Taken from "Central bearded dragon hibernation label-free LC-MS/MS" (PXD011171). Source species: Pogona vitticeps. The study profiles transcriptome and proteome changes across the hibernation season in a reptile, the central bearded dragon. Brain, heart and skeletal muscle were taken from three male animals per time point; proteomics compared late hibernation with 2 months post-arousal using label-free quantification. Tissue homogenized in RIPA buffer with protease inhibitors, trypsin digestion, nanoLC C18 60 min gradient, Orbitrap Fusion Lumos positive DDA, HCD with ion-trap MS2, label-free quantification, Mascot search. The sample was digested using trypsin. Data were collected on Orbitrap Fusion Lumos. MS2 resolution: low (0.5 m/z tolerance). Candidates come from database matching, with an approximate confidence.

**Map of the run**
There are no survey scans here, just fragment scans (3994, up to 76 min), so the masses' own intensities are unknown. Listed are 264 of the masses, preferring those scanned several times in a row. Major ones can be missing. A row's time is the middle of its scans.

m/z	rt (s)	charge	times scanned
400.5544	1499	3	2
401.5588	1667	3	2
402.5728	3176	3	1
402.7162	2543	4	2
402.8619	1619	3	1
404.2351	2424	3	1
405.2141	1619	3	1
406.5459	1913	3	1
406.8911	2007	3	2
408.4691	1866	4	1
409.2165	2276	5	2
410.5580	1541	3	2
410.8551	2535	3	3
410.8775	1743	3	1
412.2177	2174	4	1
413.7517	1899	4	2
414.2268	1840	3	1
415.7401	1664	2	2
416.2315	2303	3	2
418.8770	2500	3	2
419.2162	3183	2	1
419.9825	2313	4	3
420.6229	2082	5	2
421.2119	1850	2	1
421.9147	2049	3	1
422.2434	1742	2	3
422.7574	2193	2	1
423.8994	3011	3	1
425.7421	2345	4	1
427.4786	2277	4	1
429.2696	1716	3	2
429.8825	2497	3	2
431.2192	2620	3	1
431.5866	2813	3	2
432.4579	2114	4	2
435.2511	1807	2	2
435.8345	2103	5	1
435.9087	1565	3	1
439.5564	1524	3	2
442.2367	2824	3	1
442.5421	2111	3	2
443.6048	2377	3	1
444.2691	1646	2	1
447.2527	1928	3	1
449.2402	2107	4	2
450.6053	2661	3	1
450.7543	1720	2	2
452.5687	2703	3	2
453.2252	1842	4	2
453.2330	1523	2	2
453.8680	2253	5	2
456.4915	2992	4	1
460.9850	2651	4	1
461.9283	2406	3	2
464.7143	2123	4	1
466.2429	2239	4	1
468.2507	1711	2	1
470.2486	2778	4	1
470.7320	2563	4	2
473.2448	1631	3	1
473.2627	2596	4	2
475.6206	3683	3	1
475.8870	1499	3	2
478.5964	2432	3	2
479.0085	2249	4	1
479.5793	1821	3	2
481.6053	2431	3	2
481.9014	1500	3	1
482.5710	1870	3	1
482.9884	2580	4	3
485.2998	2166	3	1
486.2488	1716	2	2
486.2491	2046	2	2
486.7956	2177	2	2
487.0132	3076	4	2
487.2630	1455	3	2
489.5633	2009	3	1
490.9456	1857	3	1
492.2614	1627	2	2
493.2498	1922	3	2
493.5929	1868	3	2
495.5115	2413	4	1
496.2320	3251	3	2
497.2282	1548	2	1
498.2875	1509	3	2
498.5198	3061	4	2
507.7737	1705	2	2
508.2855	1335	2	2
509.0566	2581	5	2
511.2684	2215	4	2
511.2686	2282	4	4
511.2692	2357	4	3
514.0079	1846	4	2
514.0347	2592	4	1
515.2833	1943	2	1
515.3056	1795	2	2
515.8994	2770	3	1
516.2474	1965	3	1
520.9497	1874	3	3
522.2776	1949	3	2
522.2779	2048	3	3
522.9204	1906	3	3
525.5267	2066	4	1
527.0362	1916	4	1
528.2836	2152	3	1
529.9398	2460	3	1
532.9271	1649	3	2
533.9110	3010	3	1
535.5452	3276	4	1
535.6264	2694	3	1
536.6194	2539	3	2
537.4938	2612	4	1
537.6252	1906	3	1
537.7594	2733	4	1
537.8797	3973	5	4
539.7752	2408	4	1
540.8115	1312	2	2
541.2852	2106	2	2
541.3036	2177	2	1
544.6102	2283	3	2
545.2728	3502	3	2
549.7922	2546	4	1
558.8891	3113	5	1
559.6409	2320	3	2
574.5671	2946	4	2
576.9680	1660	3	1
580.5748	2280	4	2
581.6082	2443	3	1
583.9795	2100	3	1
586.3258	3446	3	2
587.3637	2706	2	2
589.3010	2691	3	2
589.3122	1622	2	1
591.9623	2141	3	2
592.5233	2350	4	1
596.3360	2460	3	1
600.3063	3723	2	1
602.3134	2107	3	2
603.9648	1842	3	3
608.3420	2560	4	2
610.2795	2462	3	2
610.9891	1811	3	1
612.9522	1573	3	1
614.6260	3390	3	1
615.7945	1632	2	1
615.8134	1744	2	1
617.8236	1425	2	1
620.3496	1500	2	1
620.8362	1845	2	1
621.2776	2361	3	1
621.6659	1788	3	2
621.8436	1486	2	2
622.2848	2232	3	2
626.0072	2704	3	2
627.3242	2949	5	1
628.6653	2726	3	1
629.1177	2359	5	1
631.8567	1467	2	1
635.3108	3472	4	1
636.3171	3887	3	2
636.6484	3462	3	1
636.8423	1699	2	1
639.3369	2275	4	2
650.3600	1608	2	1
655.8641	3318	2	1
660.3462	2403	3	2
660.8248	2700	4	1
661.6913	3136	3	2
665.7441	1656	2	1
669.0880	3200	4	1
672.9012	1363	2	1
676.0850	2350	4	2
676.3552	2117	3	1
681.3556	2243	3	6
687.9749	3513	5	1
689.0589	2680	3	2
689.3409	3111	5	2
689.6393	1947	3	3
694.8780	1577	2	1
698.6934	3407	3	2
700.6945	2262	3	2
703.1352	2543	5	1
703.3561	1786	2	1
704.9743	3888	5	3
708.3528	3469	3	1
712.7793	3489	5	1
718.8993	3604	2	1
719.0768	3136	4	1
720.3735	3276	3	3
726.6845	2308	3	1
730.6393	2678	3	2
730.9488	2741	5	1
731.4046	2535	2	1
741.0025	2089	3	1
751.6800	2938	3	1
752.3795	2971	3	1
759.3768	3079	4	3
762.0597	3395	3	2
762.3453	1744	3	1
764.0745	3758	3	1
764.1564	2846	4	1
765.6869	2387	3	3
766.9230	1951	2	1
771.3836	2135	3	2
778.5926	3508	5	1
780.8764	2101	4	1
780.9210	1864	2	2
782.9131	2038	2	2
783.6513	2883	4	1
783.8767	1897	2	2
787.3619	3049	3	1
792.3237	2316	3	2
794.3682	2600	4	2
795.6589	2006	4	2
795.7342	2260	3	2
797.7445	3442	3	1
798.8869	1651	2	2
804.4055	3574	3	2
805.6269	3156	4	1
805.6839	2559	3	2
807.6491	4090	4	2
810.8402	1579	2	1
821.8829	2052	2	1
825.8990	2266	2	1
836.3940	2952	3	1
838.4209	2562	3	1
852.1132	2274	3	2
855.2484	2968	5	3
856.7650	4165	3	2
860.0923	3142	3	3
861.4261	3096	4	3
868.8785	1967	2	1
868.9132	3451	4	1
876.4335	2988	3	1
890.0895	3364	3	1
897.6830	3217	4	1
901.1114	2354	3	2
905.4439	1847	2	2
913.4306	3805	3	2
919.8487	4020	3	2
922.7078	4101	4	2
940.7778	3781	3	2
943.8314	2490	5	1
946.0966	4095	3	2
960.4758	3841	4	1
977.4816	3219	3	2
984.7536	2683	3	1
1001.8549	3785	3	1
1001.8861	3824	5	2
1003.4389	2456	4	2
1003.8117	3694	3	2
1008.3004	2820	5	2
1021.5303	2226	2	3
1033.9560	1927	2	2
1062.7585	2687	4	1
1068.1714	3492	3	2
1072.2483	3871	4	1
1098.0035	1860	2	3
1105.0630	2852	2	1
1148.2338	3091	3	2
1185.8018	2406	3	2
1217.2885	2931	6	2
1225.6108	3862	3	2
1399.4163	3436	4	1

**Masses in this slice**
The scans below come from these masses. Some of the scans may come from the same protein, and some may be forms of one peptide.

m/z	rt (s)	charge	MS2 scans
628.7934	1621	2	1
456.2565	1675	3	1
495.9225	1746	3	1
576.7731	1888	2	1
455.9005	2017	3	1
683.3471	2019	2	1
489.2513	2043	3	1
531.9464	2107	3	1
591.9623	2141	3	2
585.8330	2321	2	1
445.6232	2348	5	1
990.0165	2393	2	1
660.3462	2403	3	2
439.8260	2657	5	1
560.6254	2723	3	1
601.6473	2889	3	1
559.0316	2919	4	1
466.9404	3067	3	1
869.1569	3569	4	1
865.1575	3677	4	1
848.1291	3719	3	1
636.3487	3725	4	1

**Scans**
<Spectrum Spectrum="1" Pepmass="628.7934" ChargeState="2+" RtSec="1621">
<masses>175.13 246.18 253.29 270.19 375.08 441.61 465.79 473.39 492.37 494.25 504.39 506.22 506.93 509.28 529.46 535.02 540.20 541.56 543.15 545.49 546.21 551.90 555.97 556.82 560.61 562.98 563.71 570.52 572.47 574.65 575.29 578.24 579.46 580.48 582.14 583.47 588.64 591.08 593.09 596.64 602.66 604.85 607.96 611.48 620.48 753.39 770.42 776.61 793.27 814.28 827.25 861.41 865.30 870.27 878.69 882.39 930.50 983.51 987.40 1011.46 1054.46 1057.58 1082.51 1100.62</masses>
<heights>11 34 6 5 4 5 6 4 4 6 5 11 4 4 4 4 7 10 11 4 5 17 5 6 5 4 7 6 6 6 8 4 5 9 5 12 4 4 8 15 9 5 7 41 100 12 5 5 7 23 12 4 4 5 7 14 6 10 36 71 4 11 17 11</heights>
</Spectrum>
Top hit: LRGHC(+57.02)EEEAR, confident, 99%
Marked peaks:
* 175.13 = y1
* 246.18 = y2
* 253.29 = b2-NH3
* 270.19 = b2
* 375.08 = y3
* 465.79 = y7++
* 494.25 = y8++
* 504.39 = y4
* 506.22 = b8++
* 572.47 = y9++
* 753.39 = b6
* 793.27 = y6
* 865.30 = b7-NH3
* 882.39 = b7
* 930.50 = y7
* 983.51 = a8
* 987.40 = y8
* 1011.46 = b8
* 1054.46 = a9
* 1082.51 = b9

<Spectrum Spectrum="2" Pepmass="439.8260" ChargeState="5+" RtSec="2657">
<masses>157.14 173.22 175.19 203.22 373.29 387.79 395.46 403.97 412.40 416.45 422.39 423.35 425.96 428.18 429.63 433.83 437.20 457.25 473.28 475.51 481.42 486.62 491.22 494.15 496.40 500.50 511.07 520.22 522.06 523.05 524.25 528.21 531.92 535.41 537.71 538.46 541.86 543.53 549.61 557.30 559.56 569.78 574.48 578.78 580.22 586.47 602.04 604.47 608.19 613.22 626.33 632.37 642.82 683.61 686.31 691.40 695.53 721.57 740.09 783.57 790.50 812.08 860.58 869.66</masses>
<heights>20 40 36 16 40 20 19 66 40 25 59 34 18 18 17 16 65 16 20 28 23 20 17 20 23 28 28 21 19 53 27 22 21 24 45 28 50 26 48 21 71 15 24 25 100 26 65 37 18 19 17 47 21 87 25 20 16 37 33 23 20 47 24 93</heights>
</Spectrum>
Top hit: TTVGVDGSLYKMHPQYSRR, confident, 99%
Marked peaks:
* 157.14 = y1-H2O
* 175.19 = y1
* 203.22 = b2
* 541.86 = y13+++
* 580.22 = y14+++
* 602.04 = y9++
* 632.37 = y16+++
* 683.61 = y10++
* 691.40 = y5-H2O
* 695.53 = b13++
* 740.09 = y11++
* 783.57 = y12++
* 812.08 = y13++
* 869.66 = y14++

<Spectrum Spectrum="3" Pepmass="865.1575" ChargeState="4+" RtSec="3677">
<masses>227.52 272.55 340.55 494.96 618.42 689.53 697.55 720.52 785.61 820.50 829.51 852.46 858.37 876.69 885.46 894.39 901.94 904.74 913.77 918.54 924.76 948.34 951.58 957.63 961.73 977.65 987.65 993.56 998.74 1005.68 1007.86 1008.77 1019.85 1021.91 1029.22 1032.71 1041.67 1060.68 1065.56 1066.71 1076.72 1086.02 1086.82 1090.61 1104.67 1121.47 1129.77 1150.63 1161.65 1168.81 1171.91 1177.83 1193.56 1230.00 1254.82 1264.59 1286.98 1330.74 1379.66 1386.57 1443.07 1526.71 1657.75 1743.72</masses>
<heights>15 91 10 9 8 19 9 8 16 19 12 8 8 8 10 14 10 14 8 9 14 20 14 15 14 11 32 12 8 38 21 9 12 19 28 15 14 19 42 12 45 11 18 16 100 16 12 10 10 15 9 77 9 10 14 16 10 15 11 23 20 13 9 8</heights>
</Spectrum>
Top hit: GSQQYRALTVPELTQQMFDAKNMMAAC(+57.02)DPR, confident, 99%
Marked peaks:
* 272.55 = y2
* 618.42 = y5
* 689.53 = y6
* 720.52 = b6
* 785.61 = y20+++
* 820.50 = y7
* 829.51 = y14++
* 852.46 = y22+++
* 876.69 = a8
* 904.74 = b8
* 913.77 = y24+++
* 951.58 = y8
* 957.63 = y16++ or b17-H2O++
* 977.65 = a9
* 987.65 = b9-H2O
* 1005.68 = b9
* 1065.56 = y9
* 1066.71 = y9 iso1
* 1076.72 = a10
* 1086.82 = b10-H2O
* 1104.67 = b10
* 1168.81 = y20-H2O++
* 1177.83 = y20++
* 1193.56 = y10
* 1264.59 = y11
* 1330.74 = b12
* 1379.66 = y12
* 1526.71 = y13
* 1657.75 = y14

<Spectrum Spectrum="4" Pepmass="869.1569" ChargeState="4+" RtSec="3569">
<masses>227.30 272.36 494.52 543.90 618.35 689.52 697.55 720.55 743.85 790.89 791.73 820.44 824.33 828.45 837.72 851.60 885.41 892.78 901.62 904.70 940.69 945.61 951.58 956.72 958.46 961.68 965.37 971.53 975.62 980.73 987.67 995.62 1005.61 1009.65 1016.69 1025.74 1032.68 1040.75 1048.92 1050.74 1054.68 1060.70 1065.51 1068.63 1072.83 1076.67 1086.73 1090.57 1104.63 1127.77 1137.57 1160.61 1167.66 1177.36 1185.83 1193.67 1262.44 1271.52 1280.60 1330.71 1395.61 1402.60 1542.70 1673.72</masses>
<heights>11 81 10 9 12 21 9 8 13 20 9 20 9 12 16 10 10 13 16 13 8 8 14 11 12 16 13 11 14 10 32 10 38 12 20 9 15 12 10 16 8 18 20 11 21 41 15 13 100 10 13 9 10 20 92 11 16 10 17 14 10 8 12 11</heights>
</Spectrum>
Top hit: GSQQYRALTVPELTQQMFDSKNMMAAC(+57.02)DPR, confident, 98%
Marked peaks:
* 272.36 = y2
* 618.35 = y5
* 689.52 = y6
* 720.55 = b6
* 790.89 = y20+++
* 820.44 = y7
* 901.62 = y15++
* 951.58 = y8
* 987.67 = b9-H2O
* 1005.61 = b9
* 1065.51 = y9
* 1072.83 = y18++
* 1076.67 = a10
* 1086.73 = b10-H2O
* 1104.63 = b10
* 1185.83 = y20++
* 1193.67 = y10
* 1262.44 = b22++
* 1280.60 = y11
* 1330.71 = b12
* 1395.61 = y12
* 1542.70 = y13
* 1673.72 = y14

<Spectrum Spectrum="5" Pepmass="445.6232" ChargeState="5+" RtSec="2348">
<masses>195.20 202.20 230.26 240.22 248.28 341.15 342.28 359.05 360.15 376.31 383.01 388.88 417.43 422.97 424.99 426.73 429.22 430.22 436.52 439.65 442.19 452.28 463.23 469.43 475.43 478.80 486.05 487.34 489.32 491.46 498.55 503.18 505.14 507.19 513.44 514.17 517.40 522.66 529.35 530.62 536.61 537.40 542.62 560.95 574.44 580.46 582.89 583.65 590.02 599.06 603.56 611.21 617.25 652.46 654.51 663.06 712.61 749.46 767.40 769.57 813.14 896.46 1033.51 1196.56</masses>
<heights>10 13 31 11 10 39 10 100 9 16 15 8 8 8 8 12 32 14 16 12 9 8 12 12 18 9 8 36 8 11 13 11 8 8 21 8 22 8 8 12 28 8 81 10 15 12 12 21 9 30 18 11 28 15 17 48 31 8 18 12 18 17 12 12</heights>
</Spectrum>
Top hit: TQEQISNVKYHEDFEKTK, confident, 99%
Marked peaks:
* 202.20 = a2
* 230.26 = b2
* 248.28 = y2
* 341.15 = b3-H2O
* 359.05 = b3
* 360.15 = b3 iso1
* 376.31 = y3
* 487.34 = b4
* 517.40 = y8++
* 542.62 = y13+++
* 590.02 = y9-H2O++
* 599.06 = y9++
* 652.46 = y5
* 663.06 = y10++
* 712.61 = y11++
* 749.46 = y6-H2O
* 767.40 = y6
* 769.57 = y12++
* 813.14 = y13++
* 896.46 = y7
* 1033.51 = y8
* 1196.56 = y9

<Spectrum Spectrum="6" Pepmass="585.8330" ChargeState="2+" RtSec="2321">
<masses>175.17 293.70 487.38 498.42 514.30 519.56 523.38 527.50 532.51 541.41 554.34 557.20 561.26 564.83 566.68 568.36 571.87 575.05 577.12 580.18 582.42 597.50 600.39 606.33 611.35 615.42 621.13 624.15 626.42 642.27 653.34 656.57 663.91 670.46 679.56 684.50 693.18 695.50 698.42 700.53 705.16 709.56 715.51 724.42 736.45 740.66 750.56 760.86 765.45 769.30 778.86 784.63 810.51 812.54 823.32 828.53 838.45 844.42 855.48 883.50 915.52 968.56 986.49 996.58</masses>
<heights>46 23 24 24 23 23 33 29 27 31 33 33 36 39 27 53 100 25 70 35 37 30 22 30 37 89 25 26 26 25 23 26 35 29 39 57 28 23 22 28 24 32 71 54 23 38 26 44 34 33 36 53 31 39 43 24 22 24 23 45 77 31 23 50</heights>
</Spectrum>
Top hit: VRAEVEQALR, confident, 99%
Marked peaks:
* 175.17 = y1
* 487.38 = y4
* 577.12 = precursor-H2O++
* 684.50 = b6
* 698.42 = y6-NH3
* 715.51 = y6
* 812.54 = b7
* 844.42 = y7
* 855.48 = a8
* 883.50 = b8
* 915.52 = y8
* 996.58 = b9

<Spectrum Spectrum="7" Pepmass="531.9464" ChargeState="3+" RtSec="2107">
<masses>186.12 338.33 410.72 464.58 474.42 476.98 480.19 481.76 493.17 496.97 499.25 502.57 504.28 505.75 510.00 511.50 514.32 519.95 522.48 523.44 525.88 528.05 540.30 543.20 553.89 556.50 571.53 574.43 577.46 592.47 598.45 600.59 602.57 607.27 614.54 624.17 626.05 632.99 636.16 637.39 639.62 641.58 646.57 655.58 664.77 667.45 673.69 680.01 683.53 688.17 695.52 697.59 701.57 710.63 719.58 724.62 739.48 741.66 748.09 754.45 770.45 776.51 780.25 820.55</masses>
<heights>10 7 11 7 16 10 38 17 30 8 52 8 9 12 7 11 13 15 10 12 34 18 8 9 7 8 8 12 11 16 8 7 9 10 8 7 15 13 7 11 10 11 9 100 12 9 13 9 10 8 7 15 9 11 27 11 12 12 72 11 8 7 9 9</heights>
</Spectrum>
Top hit: VGKGVDRVQDEYTK, confident, 99%
Marked peaks:
* 480.19 = y12+++
* 499.25 = y13+++
* 519.95 = y8++
* 525.88 = precursor-H2O+++
* 528.05 = b10++
* 540.30 = y4
* 556.50 = b6
* 577.46 = y9++
* 592.47 = b11++
* 655.58 = y11++
* 719.58 = y12++
* 724.62 = b13++
* 748.09 = y13++

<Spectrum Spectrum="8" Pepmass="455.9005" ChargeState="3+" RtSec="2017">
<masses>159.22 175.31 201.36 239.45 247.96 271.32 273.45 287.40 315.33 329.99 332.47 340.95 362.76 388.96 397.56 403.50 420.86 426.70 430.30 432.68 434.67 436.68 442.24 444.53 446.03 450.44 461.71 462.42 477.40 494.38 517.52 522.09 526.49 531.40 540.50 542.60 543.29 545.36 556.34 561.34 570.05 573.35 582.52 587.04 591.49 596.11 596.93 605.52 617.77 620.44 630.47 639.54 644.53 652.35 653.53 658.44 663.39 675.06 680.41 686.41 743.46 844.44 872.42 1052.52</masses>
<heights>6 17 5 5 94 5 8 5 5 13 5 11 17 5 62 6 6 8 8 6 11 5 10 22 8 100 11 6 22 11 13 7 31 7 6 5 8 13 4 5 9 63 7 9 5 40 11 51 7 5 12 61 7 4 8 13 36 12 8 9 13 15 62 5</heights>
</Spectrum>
Top hit: ASREEIGEYRR, confident, 99%
Marked peaks:
* 159.22 = b2
* 175.31 = y1
* 247.96 = y3++
* 315.33 = b3
* 340.95 = y5++
* 397.56 = y6++
* 461.71 = y7++
* 477.40 = y3-NH3
* 494.38 = y3
* 517.52 = y8-H2O++
* 526.49 = y8++
* 556.34 = b5-NH3
* 573.35 = b5
* 596.11 = b10++ or y9-NH3++
* 680.41 = y5
* 686.41 = b6
* 743.46 = b7
* 872.42 = b8

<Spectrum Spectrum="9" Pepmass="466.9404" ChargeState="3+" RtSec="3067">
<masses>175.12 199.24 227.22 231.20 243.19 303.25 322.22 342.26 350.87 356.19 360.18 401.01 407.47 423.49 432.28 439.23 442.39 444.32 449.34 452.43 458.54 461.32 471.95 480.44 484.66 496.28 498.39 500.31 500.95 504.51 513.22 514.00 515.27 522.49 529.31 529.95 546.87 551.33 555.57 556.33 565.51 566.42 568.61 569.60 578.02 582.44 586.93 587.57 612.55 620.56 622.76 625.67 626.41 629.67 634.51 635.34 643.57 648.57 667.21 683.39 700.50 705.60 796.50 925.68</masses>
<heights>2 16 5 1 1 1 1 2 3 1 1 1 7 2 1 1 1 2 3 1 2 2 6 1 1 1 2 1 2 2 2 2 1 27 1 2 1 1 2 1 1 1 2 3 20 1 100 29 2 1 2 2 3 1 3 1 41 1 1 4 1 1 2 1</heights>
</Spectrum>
Top hit: LLETELGALRQR, confident, 99%
Marked peaks:
* 199.24 = a2
* 227.22 = b2
* 350.87 = y6++
* 407.47 = y7++
* 471.95 = y8++
* 513.22 = y9-H2O++
* 522.49 = y9++
* 578.02 = y10-H2O++
* 586.93 = y10++
* 626.41 = y5-NH3
* 634.51 = y11-H2O++
* 643.57 = y11++ or y5
* 683.39 = y6-NH3
* 796.50 = y7-NH3

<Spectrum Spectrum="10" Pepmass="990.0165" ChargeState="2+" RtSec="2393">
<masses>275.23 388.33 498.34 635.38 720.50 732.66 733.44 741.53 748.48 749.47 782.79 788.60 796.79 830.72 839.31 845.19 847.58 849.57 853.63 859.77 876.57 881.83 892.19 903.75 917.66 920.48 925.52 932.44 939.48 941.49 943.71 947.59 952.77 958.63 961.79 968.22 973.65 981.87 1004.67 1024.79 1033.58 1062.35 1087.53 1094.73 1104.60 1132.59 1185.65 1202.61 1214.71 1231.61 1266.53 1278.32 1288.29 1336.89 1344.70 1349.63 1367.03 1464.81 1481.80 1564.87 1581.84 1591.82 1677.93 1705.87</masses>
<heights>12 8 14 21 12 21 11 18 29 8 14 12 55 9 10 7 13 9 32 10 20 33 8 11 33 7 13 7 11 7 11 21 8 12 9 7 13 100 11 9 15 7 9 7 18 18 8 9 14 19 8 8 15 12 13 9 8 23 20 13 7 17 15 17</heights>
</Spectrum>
Top hit: REIVHLQAGQC(+57.02)GNQIGAK, possible, 50%; REIVHIQAGQC(+57.02)GNQIGAK, possible, 50%
Leucine and isoleucine cannot be told apart here.
Marked peaks under the best match:
* 275.23 = y3
* 388.33 = y4
* 498.34 = b4
* 635.38 = b5
* 720.50 = a6
* 741.53 = y14++
* 748.48 = b6
* 749.47 = b6 iso1
* 796.79 = b14++
* 847.58 = y8 or y16++
* 876.57 = b7
* 881.83 = b16++
* 947.59 = b8
* 981.87 = precursor-NH3++
* 1004.67 = b9
* 1132.59 = b10
* 1231.61 = y12
* 1344.70 = y13
* 1349.63 = b12
* 1464.81 = y14-NH3
* 1481.80 = y14
* 1591.82 = b14

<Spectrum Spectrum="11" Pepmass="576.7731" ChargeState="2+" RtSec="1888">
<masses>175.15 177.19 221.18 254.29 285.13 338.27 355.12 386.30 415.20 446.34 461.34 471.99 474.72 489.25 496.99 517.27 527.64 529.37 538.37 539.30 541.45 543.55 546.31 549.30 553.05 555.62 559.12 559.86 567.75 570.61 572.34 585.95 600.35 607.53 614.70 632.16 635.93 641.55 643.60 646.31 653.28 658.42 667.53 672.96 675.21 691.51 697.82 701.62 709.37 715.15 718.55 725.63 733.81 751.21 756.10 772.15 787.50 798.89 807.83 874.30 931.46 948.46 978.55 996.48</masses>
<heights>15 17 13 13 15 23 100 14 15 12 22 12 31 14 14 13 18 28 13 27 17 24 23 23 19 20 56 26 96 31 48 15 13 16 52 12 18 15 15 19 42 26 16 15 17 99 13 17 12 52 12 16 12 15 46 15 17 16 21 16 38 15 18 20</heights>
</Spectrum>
Top hit: GFGSEEGSRAR, confident, 99%
Marked peaks:
* 175.15 = y1
* 177.19 = a2
* 338.27 = y6++
* 446.34 = y8++
* 474.72 = y9++
* 489.25 = y4
* 546.31 = y5
* 567.75 = precursor-H2O++
* 646.31 = b7-H2O
* 675.21 = y6
* 751.21 = b8
* 948.46 = y9
* 978.55 = b10

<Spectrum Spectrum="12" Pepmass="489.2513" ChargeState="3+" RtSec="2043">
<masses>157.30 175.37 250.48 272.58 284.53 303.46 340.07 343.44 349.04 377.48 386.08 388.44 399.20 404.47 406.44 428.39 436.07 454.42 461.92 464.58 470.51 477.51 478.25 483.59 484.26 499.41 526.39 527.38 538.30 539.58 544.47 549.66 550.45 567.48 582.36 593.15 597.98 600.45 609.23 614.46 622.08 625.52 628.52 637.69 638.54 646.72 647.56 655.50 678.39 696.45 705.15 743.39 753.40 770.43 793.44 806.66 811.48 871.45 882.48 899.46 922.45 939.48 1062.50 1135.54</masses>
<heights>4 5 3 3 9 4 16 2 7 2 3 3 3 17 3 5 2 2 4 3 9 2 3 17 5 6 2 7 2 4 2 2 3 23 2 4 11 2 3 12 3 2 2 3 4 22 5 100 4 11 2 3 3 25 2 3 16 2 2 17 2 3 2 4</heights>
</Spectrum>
Top hit: GVDRVQDEYTKR, confident, 99%
Marked peaks:
* 175.37 = y1
* 284.53 = y4++
* 303.46 = y2
* 386.08 = b7++
* 404.47 = y3
* 406.44 = y6++
* 428.39 = b4
* 470.51 = y7++ or y11+++
* 483.59 = precursor-H2O+++
* 527.38 = b5
* 550.45 = y4-NH3
* 567.48 = y4
* 597.98 = y9++
* 646.72 = b11++ or y10-H2O++
* 655.50 = b6 or y10++
* 696.45 = y5
* 705.15 = y11++
* 770.43 = b7
* 811.48 = y6
* 899.46 = b8
* 939.48 = y7
* 1062.50 = b9

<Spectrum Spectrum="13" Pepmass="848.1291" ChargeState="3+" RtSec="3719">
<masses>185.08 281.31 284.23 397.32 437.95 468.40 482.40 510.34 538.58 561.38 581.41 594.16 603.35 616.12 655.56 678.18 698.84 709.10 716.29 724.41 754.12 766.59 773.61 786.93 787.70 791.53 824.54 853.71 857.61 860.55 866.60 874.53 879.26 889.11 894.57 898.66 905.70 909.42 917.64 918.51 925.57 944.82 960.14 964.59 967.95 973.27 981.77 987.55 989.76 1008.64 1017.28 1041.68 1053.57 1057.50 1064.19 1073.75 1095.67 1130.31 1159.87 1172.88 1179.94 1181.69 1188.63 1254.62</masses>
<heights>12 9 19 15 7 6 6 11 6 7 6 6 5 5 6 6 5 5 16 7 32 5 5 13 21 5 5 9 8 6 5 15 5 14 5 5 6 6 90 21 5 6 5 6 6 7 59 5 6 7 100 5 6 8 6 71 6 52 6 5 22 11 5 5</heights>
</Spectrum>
Top hit: ALVILAKGAEEMETVIPTDVMRR, confident, 99%
Marked peaks:
* 185.08 = b2
* 281.31 = y4++
* 284.23 = b3
* 397.32 = b4
* 482.40 = a5
* 510.34 = b5
* 561.38 = y4
* 581.41 = b6
* 716.29 = y19+++
* 724.41 = y12++
* 754.12 = y20+++
* 766.59 = b8
* 786.93 = y21+++
* 853.71 = y14++
* 874.53 = y7
* 889.11 = y15++
* 917.64 = y16++
* 981.77 = y17++
* 987.55 = y8
* 1017.28 = y18++
* 1073.75 = y19++
* 1095.67 = b11
* 1130.31 = y20++
* 1179.94 = y21++

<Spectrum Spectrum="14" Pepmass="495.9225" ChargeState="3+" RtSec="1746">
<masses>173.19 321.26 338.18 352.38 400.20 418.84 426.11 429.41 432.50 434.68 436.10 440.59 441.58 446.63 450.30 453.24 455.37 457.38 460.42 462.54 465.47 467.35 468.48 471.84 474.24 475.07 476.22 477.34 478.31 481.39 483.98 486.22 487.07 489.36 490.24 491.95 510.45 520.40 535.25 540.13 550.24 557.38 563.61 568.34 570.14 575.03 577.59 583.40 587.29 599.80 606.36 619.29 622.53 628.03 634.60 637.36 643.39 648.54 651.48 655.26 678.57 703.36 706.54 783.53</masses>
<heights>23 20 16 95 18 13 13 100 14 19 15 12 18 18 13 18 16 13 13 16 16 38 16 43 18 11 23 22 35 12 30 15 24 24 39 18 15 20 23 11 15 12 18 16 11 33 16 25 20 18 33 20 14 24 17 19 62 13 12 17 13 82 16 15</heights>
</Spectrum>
Top hit: SLHETSKPAVDSSK, confident, 99%
Marked peaks:
* 173.19 = a2
* 321.26 = y3
* 338.18 = b3
* 352.38 = y7++
* 429.41 = y12+++
* 467.35 = b4 or y13+++
* 476.22 = b9++
* 490.24 = precursor-H2O+++
* 510.45 = y10++
* 535.25 = y5
* 568.34 = b5
* 575.03 = y11++
* 583.40 = b11++
* 606.36 = y6
* 637.36 = b6-H2O
* 643.39 = y12++
* 655.26 = b6
* 703.36 = y7
* 783.53 = b7

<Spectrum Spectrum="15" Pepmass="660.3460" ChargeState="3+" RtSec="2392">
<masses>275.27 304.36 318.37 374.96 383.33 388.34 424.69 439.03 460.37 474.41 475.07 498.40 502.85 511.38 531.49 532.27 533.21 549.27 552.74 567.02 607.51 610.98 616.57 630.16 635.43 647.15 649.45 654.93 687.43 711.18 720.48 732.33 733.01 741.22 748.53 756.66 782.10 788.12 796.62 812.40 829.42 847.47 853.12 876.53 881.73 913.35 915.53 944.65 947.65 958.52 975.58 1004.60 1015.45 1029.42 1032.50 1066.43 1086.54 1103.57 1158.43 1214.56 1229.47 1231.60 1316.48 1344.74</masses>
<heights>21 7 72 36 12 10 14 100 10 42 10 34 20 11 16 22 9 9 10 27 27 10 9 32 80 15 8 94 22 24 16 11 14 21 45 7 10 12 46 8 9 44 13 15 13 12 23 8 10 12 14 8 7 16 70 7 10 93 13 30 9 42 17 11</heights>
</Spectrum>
Top hit: REIVHLQAGQC(+57.02)GNQIGAK, possible, 50%; REIVHIQAGQC(+57.02)GNQIGAK, possible, 50%
Leucine and isoleucine cannot be told apart here.
Marked peaks under the best match:
* 275.27 = y3
* 318.37 = b5++
* 374.96 = b6++
* 388.34 = y4
* 439.03 = b7++
* 474.41 = b8++
* 498.40 = b4
* 502.85 = b9++
* 531.49 = b14+++
* 552.74 = y11++
* 567.02 = b10++
* 616.57 = y12++
* 635.43 = b5
* 647.15 = b11++
* 687.43 = y7
* 720.48 = a6
* 732.33 = b13++
* 748.53 = b6
* 796.62 = b14++
* 829.42 = y8-H2O
* 847.47 = y8
* 853.12 = b15++
* 876.53 = b7
* 881.73 = b16++
* 947.65 = b8
* 958.52 = y9-NH3
* 975.58 = y9
* 1004.60 = b9
* 1015.45 = y10-NH3
* 1032.50 = y10
* 1086.54 = y11-NH3
* 1103.57 = y11
* 1231.60 = y12
* 1344.74 = y13

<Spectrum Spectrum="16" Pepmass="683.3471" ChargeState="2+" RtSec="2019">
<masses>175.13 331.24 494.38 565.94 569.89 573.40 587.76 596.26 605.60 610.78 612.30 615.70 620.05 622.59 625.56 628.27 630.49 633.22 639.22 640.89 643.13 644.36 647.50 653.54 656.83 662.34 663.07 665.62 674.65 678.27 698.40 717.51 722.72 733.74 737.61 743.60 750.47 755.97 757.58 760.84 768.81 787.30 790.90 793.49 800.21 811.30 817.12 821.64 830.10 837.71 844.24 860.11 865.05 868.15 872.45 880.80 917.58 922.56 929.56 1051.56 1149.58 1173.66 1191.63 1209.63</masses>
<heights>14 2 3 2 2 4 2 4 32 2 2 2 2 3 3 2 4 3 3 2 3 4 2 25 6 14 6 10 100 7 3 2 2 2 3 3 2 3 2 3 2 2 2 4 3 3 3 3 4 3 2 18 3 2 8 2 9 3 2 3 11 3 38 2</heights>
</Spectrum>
Same neutral mass as scan 8, at another charge and at about the same time. Recurring here: that scan's b5, b8, y1 and y3.
Top hit: ASREEIGEYRR, confident, 99%
Marked peaks:
* 175.13 = y1
* 331.24 = y2
* 494.38 = y3
* 573.40 = b5
* 662.34 = y5-H2O
* 674.65 = precursor-H2O++
* 793.49 = y6
* 872.45 = b8
* 922.56 = y7
* 1051.56 = y8
* 1173.66 = b10-H2O
* 1191.63 = b10

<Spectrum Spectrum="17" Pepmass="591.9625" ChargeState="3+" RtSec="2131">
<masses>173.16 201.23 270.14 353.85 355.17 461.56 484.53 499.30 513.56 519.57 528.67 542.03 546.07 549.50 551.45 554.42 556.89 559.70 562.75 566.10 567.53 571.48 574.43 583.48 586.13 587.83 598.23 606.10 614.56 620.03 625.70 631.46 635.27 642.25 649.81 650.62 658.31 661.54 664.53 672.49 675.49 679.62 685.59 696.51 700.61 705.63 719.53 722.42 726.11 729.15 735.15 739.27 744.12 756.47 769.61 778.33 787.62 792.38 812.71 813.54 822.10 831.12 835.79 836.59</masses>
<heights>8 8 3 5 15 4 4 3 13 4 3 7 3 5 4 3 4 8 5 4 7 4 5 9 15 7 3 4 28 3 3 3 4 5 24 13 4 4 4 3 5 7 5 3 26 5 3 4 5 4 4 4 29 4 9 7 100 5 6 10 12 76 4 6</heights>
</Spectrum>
Top hit: LSSSTAGSSYRSQSLSR, confident, 99%
Marked peaks:
* 173.16 = a2
* 201.23 = b2
* 614.56 = y11++
* 649.81 = y12++
* 700.61 = y13++ or b14++
* 744.12 = y14++
* 778.33 = b9
* 787.62 = y15++
* 822.10 = y16-H2O++
* 831.12 = y16++

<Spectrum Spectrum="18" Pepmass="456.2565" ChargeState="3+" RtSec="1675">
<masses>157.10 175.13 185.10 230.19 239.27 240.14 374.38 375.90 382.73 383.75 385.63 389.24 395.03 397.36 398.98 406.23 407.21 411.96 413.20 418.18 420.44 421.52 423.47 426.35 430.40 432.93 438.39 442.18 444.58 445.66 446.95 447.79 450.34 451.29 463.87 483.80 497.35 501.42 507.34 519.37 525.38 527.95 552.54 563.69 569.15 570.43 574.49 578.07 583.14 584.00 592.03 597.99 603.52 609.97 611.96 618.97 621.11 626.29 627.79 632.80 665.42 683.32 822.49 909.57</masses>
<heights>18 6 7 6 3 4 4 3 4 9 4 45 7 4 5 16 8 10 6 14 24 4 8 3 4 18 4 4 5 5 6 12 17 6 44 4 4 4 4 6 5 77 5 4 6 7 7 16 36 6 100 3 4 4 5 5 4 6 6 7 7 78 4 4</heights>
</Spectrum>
Top hit: ALQKSPGPQRER, probable, 90%
Marked peaks:
* 157.10 = a2 or y1-H2O
* 175.13 = y1
* 185.10 = b2
* 420.44 = y7++
* 432.93 = y11+++
* 450.34 = precursor-H2O+++
* 463.87 = y8++
* 527.95 = y9++
* 592.03 = y10++

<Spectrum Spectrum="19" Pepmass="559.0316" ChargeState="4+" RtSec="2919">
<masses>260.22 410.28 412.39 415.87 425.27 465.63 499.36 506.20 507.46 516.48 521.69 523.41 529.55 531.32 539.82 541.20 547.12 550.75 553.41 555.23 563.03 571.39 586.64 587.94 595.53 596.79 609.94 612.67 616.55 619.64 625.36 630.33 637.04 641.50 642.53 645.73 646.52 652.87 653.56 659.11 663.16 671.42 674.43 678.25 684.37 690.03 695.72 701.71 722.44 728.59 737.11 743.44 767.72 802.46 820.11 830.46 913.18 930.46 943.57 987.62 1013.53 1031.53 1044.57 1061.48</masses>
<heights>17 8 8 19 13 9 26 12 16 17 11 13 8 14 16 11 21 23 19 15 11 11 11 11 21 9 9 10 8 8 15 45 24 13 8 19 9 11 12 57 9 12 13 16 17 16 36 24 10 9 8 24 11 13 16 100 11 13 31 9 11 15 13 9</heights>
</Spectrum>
Top hit: MQSSLRTEQQTISLMSHQK, confident, 99%
Marked peaks:
* 260.22 = b2
* 412.39 = y3
* 415.87 = y7++
* 499.36 = y4
* 531.32 = b9++
* 595.53 = b10++
* 630.33 = y5
* 659.11 = y17+++
* 743.44 = y6
* 802.46 = b14++
* 830.46 = y7
* 943.57 = y8
* 987.62 = y17++
* 1044.57 = y9
* 1061.48 = b9

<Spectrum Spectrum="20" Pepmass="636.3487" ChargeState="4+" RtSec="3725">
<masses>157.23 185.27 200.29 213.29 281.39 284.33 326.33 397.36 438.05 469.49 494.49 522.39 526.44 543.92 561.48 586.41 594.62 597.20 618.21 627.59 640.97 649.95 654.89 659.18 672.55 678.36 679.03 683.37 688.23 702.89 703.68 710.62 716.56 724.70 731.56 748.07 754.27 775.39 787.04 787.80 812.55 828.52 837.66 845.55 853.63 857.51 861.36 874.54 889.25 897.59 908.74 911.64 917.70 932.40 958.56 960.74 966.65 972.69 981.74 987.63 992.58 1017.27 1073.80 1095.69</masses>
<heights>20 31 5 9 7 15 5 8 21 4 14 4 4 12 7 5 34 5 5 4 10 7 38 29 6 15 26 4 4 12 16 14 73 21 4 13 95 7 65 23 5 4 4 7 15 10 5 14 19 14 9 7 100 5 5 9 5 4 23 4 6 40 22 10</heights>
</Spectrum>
Same neutral mass as scan 13, in a different charge state and at about the same time. The peaks in common include scan 13's y12++, y14++, y15++, y16++, y17++, y18++, y19++ and y21+++.
Top hit: ALVILAKGAEEMETVIPTDVMRR, confident, 99%
Marked peaks:
* 157.23 = a2 or y1-H2O
* 185.27 = b2
* 281.39 = y4++
* 284.33 = b3
* 397.36 = b4
* 438.05 = y7++
* 494.49 = y8++
* 543.92 = y9++
* 561.48 = y4
* 594.62 = y10++
* 649.95 = y11-H2O++
* 654.89 = y17+++
* 659.18 = y11++
* 724.70 = y12++
* 787.04 = y21+++
* 837.66 = b9
* 853.63 = y14++
* 857.51 = y7-NH3
* 874.54 = y7
* 889.25 = y15++
* 908.74 = y16-H2O++
* 917.70 = y16++
* 966.65 = b10
* 972.69 = y17-H2O++
* 981.74 = y17++
* 987.63 = y8
* 1017.27 = y18++
* 1073.80 = y19++
* 1095.69 = b11

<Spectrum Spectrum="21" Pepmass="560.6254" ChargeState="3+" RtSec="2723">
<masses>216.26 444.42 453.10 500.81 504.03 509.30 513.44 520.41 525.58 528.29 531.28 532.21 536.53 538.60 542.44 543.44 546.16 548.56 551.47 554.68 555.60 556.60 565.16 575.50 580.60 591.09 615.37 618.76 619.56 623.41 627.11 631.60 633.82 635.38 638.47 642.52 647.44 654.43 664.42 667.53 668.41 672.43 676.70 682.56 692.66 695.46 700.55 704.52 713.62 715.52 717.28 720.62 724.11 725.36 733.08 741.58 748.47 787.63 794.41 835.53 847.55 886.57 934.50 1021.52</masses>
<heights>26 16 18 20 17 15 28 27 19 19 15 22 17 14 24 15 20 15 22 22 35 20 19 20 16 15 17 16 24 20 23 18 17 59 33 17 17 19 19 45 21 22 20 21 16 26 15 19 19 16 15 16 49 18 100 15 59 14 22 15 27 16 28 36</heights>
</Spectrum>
Top hit: SKEVSKSSVLDDMVR, confident, 99%
Marked peaks:
* 216.26 = b2
* 444.42 = b4
* 520.41 = y4
* 531.28 = b5
* 575.50 = y10++
* 635.38 = y5
* 638.47 = b12++
* 724.11 = y13-H2O++
* 733.08 = y13++
* 748.47 = y6
* 847.55 = y7
* 934.50 = y8
* 1021.52 = y9

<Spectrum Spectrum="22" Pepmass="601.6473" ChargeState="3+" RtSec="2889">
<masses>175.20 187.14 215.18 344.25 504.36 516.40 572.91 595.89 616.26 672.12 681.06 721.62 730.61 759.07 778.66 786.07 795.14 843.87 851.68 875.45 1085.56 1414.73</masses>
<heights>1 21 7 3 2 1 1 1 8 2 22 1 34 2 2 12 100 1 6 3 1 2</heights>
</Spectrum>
Top hit: TLEVESLRGANESLER, confident, 99%
Marked peaks:
* 175.20 = y1
* 187.14 = a2
* 215.18 = b2
* 344.25 = b3
* 504.36 = y4
* 616.26 = y11++ or y5-NH3
* 672.12 = y12-H2O++
* 681.06 = y12++
* 730.61 = y13++
* 786.07 = y14-H2O++
* 795.14 = y14++
* 851.68 = y15++
* 875.45 = y8

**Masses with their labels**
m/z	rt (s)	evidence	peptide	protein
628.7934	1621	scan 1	LRGHC(+57.02)EEEAR	INA
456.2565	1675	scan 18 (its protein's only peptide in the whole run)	ALQKSPGPQRER	BRAF (rests on one peptide)
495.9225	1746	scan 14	SLHETSKPAVDSSK	ANK3
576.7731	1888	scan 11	GFGSEEGSRAR	RBM8A
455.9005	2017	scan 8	ASREEIGEYRR	INA
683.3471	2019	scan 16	ASREEIGEYRR	INA
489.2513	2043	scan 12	GVDRVQDEYTKR	SV2A
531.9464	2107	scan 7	VGKGVDRVQDEYTK	SV2A
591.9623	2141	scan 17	LSSSTAGSSYRSQSLSR	INA
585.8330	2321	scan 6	VRAEVEQALR	INA
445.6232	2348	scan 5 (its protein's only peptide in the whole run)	TQEQISNVKYHEDFEKTK	NEBL (rests on one peptide)
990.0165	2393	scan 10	REIVHLQAGQC(+57.02)GNQIGAK (I or L uncertain)	TUBB4B
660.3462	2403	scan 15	REIVHLQAGQC(+57.02)GNQIGAK (I or L uncertain)	TUBB4B
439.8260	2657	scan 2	TTVGVDGSLYKMHPQYSRR	hexokinase (A0A6J0UWE8)
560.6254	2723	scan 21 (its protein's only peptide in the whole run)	SKEVSKSSVLDDMVR	ISYNA1 (rests on one peptide)
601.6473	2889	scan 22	TLEVESLRGANESLER	INA
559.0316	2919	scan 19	MQSSLRTEQQTISLMSHQK	ANK3
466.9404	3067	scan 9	LLETELGALRQR	INA
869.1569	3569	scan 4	GSQQYRALTVPELTQQMFDSKNMMAAC(+57.02)DPR	a variant or close relative of TUBB4B
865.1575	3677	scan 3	GSQQYRALTVPELTQQMFDAKNMMAAC(+57.02)DPR	TUBB4B
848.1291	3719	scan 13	ALVILAKGAEEMETVIPTDVMRR	PARK7
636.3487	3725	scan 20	ALVILAKGAEEMETVIPTDVMRR	PARK7

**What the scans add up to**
- Scans 1, 6, 8, 9, 16, 17 and 22: 6 peptides of Alpha-internexin (INA, A0A6J0TDK1). These scans cover residues 28-44, 105-116, 162-181, 289-299 and 305-320 of its 478 residues.
- Scans 3, 4, 10 and 15: 3 peptides of Tubulin beta chain (TUBB4B, A0A6J0V2P6) or of its close relatives.
- Scans 7 and 12: 2 peptides of Synaptic vesicle glycoprotein 2A (SV2A, A0A6J0TZC1). These scans cover residues 30-44 of its 730 residues.
- Scans 14 and 19: 2 peptides of Ankyrin-3 isoform X1 (ANK3, A0ABM5G0R0). These scans cover residues 4264-4296 of its 4437 residues.